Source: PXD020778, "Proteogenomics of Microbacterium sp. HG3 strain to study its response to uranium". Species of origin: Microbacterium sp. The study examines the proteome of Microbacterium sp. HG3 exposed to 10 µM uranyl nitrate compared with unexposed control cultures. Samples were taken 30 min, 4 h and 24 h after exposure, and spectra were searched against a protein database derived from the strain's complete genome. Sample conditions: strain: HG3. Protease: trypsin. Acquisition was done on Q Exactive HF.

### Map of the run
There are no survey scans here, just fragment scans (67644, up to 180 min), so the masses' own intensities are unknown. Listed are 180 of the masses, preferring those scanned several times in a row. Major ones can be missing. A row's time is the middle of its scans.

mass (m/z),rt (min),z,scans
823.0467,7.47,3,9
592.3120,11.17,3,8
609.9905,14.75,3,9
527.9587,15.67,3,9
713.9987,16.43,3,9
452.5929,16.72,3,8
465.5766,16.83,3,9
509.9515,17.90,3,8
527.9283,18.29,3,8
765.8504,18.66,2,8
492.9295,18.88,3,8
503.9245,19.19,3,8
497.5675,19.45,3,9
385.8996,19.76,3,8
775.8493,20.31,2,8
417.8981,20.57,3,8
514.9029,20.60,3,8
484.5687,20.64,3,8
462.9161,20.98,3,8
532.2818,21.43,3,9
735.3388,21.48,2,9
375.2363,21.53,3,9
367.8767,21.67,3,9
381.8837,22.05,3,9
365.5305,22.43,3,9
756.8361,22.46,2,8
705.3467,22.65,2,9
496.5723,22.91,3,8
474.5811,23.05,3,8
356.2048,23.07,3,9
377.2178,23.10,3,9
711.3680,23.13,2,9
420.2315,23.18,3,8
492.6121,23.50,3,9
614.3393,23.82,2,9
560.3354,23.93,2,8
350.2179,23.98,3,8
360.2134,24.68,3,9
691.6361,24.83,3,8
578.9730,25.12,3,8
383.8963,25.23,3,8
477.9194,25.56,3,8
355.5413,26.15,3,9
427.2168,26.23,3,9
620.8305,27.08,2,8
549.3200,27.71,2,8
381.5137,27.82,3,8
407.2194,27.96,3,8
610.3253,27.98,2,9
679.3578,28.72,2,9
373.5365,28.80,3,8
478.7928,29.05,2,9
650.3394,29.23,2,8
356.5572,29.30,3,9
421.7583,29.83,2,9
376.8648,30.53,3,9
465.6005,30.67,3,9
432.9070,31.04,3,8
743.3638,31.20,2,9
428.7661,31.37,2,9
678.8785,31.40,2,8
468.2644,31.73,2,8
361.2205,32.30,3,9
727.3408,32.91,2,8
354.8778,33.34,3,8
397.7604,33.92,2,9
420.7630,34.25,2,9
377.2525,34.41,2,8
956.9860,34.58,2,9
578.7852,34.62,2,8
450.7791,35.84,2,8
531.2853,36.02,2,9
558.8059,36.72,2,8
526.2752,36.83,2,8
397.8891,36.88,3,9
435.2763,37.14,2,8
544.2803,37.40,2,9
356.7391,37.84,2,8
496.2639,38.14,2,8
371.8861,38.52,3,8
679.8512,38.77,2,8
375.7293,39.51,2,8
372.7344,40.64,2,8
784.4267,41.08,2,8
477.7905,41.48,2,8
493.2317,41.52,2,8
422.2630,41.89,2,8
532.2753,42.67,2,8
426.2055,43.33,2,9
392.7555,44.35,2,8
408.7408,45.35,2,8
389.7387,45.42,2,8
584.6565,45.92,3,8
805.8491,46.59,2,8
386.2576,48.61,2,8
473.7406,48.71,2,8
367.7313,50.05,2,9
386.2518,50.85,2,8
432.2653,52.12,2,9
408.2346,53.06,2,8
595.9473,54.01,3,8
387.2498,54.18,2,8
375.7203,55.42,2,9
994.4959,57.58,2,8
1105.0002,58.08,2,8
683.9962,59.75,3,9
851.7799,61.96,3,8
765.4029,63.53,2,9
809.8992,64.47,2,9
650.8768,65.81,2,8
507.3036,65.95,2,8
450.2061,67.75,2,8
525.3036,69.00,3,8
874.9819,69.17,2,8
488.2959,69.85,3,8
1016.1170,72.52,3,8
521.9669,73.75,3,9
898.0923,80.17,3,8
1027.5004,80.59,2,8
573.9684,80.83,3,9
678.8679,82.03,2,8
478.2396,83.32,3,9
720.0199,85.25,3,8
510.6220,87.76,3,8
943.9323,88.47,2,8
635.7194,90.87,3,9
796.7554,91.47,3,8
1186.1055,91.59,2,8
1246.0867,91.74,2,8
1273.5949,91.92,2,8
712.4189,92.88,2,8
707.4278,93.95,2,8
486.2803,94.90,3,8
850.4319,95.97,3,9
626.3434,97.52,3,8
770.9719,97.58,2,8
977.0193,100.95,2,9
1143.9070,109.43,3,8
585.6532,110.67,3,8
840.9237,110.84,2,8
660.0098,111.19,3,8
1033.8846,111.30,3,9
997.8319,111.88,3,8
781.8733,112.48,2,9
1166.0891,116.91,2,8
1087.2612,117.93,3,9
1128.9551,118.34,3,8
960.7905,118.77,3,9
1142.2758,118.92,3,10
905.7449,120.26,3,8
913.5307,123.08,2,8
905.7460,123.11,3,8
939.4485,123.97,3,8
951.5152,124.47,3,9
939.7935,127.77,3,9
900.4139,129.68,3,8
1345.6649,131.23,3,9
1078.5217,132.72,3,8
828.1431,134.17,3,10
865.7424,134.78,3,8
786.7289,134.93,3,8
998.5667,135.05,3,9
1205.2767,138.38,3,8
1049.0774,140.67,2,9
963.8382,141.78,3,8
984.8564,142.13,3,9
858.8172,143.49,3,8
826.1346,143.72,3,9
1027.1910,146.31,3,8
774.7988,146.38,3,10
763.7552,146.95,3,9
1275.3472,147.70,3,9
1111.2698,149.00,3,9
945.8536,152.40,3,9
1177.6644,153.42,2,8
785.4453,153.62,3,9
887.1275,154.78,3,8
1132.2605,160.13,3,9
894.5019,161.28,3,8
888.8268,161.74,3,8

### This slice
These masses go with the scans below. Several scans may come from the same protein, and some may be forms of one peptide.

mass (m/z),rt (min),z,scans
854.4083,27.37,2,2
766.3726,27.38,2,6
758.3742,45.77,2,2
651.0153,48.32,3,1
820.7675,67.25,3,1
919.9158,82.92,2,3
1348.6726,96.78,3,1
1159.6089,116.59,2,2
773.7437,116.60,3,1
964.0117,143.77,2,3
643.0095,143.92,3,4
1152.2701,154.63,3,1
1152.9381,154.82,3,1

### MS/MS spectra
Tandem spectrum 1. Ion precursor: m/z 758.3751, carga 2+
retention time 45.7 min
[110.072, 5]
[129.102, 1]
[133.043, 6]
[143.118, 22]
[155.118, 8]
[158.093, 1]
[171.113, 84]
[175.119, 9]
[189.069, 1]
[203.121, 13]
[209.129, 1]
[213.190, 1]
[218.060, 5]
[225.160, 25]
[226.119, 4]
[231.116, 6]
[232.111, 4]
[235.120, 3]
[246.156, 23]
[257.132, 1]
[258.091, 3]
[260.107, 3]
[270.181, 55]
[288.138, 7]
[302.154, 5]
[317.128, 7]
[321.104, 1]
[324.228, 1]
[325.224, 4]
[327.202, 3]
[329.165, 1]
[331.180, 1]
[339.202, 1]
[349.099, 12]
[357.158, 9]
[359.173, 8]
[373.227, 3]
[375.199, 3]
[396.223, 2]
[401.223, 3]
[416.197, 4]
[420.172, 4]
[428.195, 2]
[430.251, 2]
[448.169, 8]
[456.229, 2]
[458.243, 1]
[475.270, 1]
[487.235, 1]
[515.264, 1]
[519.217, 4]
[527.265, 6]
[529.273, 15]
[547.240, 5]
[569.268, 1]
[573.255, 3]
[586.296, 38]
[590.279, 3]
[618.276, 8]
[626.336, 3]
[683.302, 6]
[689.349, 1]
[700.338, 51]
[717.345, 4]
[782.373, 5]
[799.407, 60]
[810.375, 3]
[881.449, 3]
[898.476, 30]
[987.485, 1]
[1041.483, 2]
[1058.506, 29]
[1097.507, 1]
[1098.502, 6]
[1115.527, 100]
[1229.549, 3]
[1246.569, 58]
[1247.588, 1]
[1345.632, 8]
Interpreted peaks: 133.043: imm C(cam), 143.118: a2, 158.093: y1-NH3, 171.113: b2, 175.119: y1, 189.069: int MG, 203.121: int VM-CO, 218.060: int GC[+57.0215], 231.116: int VM, 232.111: int C[+57.0215]V-CO, 246.156: y2, 260.107: int C[+57.0215]V, 270.181: b3, 288.138: int VMG, 302.154: int AVM, 317.128: int GC[+57.0215]V, 349.099: int MGC[+57.0215], 359.173: int C[+57.0215]VV, 373.227: a4, 375.199: y3, 401.223: b4, 416.197: int GC[+57.0215]VV, 430.251: a5, 448.169: int VMGC[+57.0215], 458.243: b5, 529.273: y5, 569.268: y6-NH3, 586.296: y6, 590.279: a6, 618.276: b6, 689.349: a7, 700.338: y7, 717.345: b7, 782.373: y8-NH3, 799.407: y8, 881.449: y9-NH3, 898.476: y9, 987.485: b10, 1041.483: y10-NH3, 1058.506: y10, 1098.502: y11-NH3, 1115.527: y11, 1229.549: y12-NH3, 1246.569: y12, 1345.632: y13
Candidate sequences:
#1 VAVMGC[+57.0215]VVNGPGEAR (high)
Protein: Flavodoxin-dependent (E)-4-hydroxy-3-methylbut-2-enyl-diphosphate synthase (ispG, A0ACD4B218, Microbacterium maritypicum)

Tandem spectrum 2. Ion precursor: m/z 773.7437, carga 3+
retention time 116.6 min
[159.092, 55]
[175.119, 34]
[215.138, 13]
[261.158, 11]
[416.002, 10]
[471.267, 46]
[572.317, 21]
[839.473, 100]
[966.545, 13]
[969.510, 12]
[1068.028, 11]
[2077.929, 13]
Interpreted peaks: 159.092: imm W, 175.119: y1, 215.138: int IT, 261.158: b2, 471.267: y5, 572.317: y6, 839.473: y9
Candidate sequences:
#1 FLLSGFTGEVWLEPGITPGAAR via the M+1 peak (low)

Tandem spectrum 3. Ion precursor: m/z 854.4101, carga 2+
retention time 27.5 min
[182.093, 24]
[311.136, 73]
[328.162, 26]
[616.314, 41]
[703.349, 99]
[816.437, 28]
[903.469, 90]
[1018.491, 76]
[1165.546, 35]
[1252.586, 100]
Interpreted peaks: 182.093: b2-H2O, 311.136: b3-NH3, 328.162: b3, 616.314: y6, 703.349: y7, 816.437: y8, 903.469: y9, 1018.491: y10, 1165.546: y11, 1252.586: y12
Candidate sequences:
#1 QAQQSFDSLSGGQQAR (high)

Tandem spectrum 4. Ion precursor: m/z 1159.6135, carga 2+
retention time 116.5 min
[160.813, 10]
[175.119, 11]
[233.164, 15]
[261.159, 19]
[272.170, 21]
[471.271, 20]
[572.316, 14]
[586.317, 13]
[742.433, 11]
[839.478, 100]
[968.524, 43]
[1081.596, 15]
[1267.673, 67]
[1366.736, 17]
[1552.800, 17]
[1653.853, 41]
Interpreted peaks: 175.119: y1, 233.164: a2, 261.159: b2, 471.271: y5, 572.316: y6, 742.433: y8, 839.478: y9, 968.524: y10, 1081.596: y11, 1267.673: y12, 1366.736: y13, 1552.800: y15, 1653.853: y16
Candidate sequences:
#1 FLLSGFTGEVWLEPGITPGAAR (high)

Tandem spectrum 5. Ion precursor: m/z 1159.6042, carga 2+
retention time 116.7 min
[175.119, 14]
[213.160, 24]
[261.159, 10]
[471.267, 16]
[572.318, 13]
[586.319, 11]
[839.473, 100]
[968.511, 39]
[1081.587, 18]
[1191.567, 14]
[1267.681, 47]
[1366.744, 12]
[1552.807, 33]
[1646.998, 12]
Same precursor as scan 4 and at about the same time. Recurring here: that scan's y5, y6, y9, y10, y11, y12, y13 and y15.
Interpreted peaks: 175.119: y1, 261.159: b2, 471.267: y5, 572.318: y6, 839.473: y9, 968.511: y10, 1081.587: y11, 1267.681: y12, 1366.744: y13, 1552.807: y15
Candidate sequences:
#1 FLLSGFTGEVWLEPGITPGAAR (fairly high)

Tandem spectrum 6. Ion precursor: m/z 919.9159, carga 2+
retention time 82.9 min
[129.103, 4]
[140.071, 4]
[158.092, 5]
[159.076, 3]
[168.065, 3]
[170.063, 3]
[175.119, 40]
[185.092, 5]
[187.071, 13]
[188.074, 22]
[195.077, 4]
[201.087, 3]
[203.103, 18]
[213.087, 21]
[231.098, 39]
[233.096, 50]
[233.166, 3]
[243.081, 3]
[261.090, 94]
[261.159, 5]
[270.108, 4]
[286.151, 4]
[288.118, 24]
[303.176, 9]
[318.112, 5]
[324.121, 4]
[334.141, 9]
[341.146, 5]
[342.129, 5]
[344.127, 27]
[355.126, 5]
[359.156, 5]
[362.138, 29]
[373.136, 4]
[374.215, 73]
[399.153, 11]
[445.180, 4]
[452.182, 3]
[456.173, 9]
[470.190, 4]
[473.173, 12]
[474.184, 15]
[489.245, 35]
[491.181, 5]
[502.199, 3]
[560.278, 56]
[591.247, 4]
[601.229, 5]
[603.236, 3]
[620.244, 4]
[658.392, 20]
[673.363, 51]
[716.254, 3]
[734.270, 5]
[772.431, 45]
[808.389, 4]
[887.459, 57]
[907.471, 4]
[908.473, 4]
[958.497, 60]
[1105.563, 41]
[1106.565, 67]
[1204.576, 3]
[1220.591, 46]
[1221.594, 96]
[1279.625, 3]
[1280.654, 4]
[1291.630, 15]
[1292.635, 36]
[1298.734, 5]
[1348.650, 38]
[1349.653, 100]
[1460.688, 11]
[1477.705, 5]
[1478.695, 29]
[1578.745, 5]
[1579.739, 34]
Interpreted peaks: 158.092: y1-NH3, 159.076: int EG-CO, 175.119: y1, 187.071: int EG, 203.103: int ET-CO, 213.087: int ET-H2O, 231.098: int ET, 233.096: a2, 243.081: b2-H2O, 261.090: b2, 270.108: int TEG-H2O, 286.151: y2-NH3, 288.118: int TEG, 303.176: y2, 334.141: a3, 344.127: b3-H2O, 359.156: int TEGA, 362.138: b3, 373.136: int EGAD, 374.215: y3, 473.173: b4-H2O, 489.245: y4, 491.181: b4, 560.278: y5, 601.229: b6-H2O, 673.363: y6, 716.254: b7-H2O, 734.270: b7, 772.431: y7, 887.459: y8, 958.497: y9, 1105.563: y10, 1220.591: y11, 1291.630: y12, 1348.650: y13, 1477.705: y14, 1578.745: y15
Candidate sequences:
#1 METEGADFADVLADAQR (high)

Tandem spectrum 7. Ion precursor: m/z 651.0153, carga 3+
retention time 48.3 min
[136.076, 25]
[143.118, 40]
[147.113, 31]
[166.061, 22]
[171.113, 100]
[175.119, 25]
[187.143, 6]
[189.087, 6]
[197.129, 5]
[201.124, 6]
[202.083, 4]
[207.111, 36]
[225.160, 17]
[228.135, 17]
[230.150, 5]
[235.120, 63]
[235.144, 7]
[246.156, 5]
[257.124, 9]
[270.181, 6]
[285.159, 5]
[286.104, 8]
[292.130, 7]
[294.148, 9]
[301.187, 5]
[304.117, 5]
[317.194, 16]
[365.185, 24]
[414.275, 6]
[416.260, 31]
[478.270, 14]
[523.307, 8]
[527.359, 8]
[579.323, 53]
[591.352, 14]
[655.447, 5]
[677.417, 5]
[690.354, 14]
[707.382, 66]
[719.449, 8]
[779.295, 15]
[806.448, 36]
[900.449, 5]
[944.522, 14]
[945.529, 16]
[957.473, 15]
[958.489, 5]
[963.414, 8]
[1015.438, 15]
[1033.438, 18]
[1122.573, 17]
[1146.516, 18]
Interpreted peaks: 143.118: a2, 147.113: y1, 171.113: b2, 230.150: y2-CH4SO, 270.181: b3, 294.148: y2, 301.187: y3-CH4SO, 365.185: y3, 478.270: y4, 527.359: y5-CH4SO, 591.352: y5, 655.447: y6-CH4SO, 719.449: y6
Candidate sequences:
#1 VAVPHQDDADALKIIAM[+15.9949]K (fairly high)
Protein: Flavodoxin-dependent (E)-4-hydroxy-3-methylbut-2-enyl-diphosphate synthase (ispG, A0ACD4B218, Microbacterium maritypicum)
Probably mixed in: TSDVQKGDDSIVQYVAAR (3+), giving 175.119: y1, 189.087: b2, 246.156: y2, 317.194: y3, 416.260: y4, 579.323: y5, 707.382: y6, 806.448: y7, 1033.438: b10

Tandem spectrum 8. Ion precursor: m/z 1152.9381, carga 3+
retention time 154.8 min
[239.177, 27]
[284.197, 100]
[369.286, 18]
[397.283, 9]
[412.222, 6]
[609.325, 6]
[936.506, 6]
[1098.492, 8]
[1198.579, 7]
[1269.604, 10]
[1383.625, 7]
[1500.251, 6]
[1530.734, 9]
Interpreted peaks: 284.197: b3, 369.286: a4, 397.283: b4, 609.325: y5, 1098.492: y10, 1383.625: y13
Candidate sequences:
#1 LAVIPGDGIGPEVIAEAEKVLDAVTADSDVTFDK via the M+2 peak (low)

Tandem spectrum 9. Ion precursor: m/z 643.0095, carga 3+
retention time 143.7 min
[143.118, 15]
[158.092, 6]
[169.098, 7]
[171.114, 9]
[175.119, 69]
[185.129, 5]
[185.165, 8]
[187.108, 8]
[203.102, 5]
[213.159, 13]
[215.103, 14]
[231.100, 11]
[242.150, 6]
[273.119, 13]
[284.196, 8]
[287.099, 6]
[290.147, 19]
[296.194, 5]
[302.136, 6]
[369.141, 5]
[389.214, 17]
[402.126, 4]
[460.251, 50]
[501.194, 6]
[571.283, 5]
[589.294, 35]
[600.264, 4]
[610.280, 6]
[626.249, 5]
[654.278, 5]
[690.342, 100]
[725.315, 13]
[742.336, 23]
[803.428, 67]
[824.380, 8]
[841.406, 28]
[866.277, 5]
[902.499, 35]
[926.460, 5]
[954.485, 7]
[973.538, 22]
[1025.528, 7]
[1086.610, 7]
Interpreted peaks: 143.118: int VA-CO, 158.092: y1-NH3, 171.114: int VA, 175.119: y1, 185.129: int LA, 185.165: int VL-CO, 187.108: a2, 203.102: int TE-CO, 213.159: int VL, 215.103: b2, 231.100: int TE, 242.150: int VAA, 273.119: y2-NH3, 284.196: int AVL, 287.099: int DGN, 290.147: y2, 302.136: int TEA, 369.141: b4-NH3, 389.214: y3, 402.126: int DGND, 460.251: y4, 501.194: b5, 571.283: y5-H2O, 589.294: y5, 600.264: b6, 654.278: b7-NH3, 690.342: y6, 725.315: b8-NH3, 742.336: b8, 803.428: y7, 824.380: b9-NH3, 841.406: b9, 902.499: y8, 954.485: b10, 973.538: y9, 1025.528: b11, 1086.610: y10
Candidate sequences:
#1 VDGNDVAAVLAVLTEAVDR (high)

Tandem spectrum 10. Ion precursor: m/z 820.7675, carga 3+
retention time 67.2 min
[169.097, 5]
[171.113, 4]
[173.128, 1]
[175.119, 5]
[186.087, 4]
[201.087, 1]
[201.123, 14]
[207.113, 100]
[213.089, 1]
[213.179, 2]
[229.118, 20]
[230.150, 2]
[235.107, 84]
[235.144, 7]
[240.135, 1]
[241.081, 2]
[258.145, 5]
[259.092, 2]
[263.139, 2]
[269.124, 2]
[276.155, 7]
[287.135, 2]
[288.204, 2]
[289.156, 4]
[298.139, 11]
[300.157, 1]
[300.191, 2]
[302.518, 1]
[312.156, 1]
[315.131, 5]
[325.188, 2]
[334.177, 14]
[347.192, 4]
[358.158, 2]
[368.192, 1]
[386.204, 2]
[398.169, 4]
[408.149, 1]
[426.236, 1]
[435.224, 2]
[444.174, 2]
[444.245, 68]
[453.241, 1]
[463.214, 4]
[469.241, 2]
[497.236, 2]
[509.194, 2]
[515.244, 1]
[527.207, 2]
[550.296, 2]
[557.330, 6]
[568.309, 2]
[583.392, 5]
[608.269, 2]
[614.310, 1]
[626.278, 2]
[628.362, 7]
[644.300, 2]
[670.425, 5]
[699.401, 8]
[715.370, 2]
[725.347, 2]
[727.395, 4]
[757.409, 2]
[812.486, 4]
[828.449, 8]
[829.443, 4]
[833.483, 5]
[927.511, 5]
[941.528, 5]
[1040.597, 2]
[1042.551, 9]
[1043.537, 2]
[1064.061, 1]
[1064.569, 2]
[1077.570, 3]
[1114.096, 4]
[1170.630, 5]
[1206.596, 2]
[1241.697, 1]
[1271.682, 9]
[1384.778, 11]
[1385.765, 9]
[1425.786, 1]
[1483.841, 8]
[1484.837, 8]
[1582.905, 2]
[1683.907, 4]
Interpreted peaks: 169.097: int PA, 173.128: int TV-CO, 186.087: int GQ, 201.087: int AE, 201.123: int TV, 207.113: a2, 229.118: int VE, 230.150: int TK, 235.107: b2, 235.144: int YV-CO, 241.081: int EE-H2O, 258.145: y2-H2O, 259.092: int EE, 263.139: int YV, 269.124: int GQT-H2O, 276.155: y2, 287.135: int GQT, 298.139: int PAE, 300.157: int DLA, 300.191: int TVV, 315.131: int EGQ, 334.177: b3, 347.192: y3, 358.158: int VEE, 386.204: int GQTV, 426.236: y4-H2O, 435.224: a4, 444.174: int EEGQ, 444.245: y4, 463.214: b4, 557.330: y5, 628.362: y6, 699.401: y7, 812.486: y8, 833.483: y16-H2O^2, 927.511: y9, 1042.551: y10, 1064.061: y20^2, 1064.569: y20^2 iso1, 1170.630: y11, 1271.682: y12, 1384.778: y13, 1483.841: y14, 1484.837: y14 iso1, 1582.905: y15
Candidate sequences:
#1 AYVEEGQTVVLTKDDLAALPAEK (high)

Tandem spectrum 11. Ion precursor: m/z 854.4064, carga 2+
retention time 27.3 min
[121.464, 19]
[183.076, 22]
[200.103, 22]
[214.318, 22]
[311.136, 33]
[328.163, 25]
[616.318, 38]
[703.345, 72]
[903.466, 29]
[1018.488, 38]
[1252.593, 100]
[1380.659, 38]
The same precursor as scan 3 and at about the same time. The peaks in common include scan 3's b3, y6, y7, y9, y10 and y12.
Interpreted peaks: 183.076: b2-NH3, 200.103: b2, 311.136: b3-NH3, 328.163: b3, 616.318: y6, 703.345: y7, 903.466: y9, 1018.488: y10, 1252.593: y12, 1380.659: y13
Candidate sequences:
#1 QAQQSFDSLSGGQQAR (fairly high)

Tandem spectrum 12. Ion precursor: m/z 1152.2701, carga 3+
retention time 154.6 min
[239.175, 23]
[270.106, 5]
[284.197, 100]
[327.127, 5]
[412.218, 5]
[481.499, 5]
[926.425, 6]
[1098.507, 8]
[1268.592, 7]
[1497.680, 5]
Interpreted peaks: 270.106: int PGD, 284.197: b3, 327.127: int PGDG, 926.425: y8, 1098.507: y10, 1268.592: y12
Candidate sequences:
#1 LAVIPGDGIGPEVIAEAEKVLDAVTADSDVTFDK (low)

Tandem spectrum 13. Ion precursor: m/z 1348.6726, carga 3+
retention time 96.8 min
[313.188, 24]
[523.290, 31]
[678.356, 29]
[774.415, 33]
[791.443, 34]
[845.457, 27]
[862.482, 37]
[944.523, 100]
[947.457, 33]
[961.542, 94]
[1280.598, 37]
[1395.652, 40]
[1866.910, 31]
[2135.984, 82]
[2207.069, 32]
Interpreted peaks: 313.188: b3, 523.290: b5-H2O, 678.356: b6, 774.415: b7-NH3, 791.443: b7, 845.457: b8-NH3, 862.482: b8, 944.523: b9-NH3, 961.542: b9, 1280.598: y12, 1395.652: y13, 1866.910: y18, 2135.984: y21, 2207.069: y22
Candidate sequences:
#1 QALLDHIAVPAENVHEVAGPDSGLTLDESAAAYAEELAR via the M+1 peak (medium)
#2 QALLDHIAVPAEN[+0.9840]VHEVAGPDSGLTLDESAAAYAEELAR (very low)
The extra dalton could be deamidation or an isotope peak.

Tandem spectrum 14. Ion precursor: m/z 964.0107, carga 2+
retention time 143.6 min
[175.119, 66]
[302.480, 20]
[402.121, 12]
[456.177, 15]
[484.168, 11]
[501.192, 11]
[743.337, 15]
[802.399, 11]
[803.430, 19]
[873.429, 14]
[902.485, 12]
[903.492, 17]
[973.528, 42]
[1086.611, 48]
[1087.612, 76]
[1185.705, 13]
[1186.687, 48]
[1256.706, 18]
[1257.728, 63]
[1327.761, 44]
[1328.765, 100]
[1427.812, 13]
The same neutral mass as scan 9, in a different charge state and at about the same time. Recurring here: that scan's b5, y1, y7, y8, y9 and y10.
Interpreted peaks: 175.119: y1, 484.168: b5-NH3, 501.192: b5, 803.430: y7, 902.485: y8, 973.528: y9, 1086.611: y10, 1185.705: y11, 1256.706: y12, 1327.761: y13
Candidate sequences:
#1 VDGNDVAAVLAVLTEAVDR (high)

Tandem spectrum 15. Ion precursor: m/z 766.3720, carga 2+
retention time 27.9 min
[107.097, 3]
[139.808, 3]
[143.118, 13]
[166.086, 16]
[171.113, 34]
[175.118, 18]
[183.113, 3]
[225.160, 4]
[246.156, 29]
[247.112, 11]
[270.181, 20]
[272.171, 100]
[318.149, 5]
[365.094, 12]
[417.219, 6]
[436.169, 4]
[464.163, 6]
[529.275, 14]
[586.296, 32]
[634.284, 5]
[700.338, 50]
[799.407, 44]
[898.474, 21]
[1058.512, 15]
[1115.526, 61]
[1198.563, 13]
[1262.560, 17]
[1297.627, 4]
Relative to scan 1, the neutral mass is about 15.99 Da heavier. Recurring here: scan 1's y2, y5, y6, y7, y8, y9, y10 and y11. Moved by the same mass: that scan's b4 to 417.219, y12 to 1262.560.
Interpreted peaks: 143.118: a2, 171.113: b2, 175.118: y1, 246.156: y2, 247.112: int VM[+15.9949], 270.181: b3, 318.149: int AVM[+15.9949], 365.094: int M[+15.9949]GC[+57.0215], 417.219: b4, 464.163: int VM[+15.9949]GC[+57.0215], 529.275: y5, 586.296: y6, 700.338: y7, 799.407: y8, 898.474: y9, 1058.512: y10, 1115.526: y11, 1198.563: y12-CH4SO, 1262.560: y12, 1297.627: y13-CH4SO
Candidate sequences:
#1 VAVM[+15.9949]GC[+57.0215]VVNGPGEAR (high)
Protein: Flavodoxin-dependent (E)-4-hydroxy-3-methylbut-2-enyl-diphosphate synthase (ispG, A0ACD4B218, Microbacterium maritypicum)

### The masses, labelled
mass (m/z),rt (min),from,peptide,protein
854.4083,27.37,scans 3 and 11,QAQQSFDSLSGGQQAR,-
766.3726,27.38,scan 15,VAVM[+15.9949]GC[+57.0215]VVNGPGEAR,ispG
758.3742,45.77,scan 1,VAVMGC[+57.0215]VVNGPGEAR,ispG
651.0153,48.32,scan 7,VAVPHQDDADALKIIAM[+15.9949]K,ispG
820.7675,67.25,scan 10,AYVEEGQTVVLTKDDLAALPAEK,-
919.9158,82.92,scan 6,METEGADFADVLADAQR,-
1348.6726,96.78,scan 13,QALLDHIAVPAENVHEVAGPDSGLTLDESAAAYAEELAR via the M+1 peak (uncertain),-
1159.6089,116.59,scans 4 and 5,FLLSGFTGEVWLEPGITPGAAR,-
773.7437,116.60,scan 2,FLLSGFTGEVWLEPGITPGAAR via the M+1 peak (uncertain),-
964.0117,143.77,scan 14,VDGNDVAAVLAVLTEAVDR,-
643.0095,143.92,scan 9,VDGNDVAAVLAVLTEAVDR,-
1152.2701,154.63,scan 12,LAVIPGDGIGPEVIAEAEKVLDAVTADSDVTFDK (uncertain),-
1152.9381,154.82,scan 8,LAVIPGDGIGPEVIAEAEKVLDAVTADSDVTFDK via the M+2 peak (uncertain),-

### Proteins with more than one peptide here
- Scans 1, 7 and 15: 2 peptides of Flavodoxin-dependent (E)-4-hydroxy-3-methylbut-2-enyl-diphosphate synthase (ispG, A0ACD4B218, Microbacterium maritypicum). These scans cover residues 70-87 and 310-324 of its 383 residues.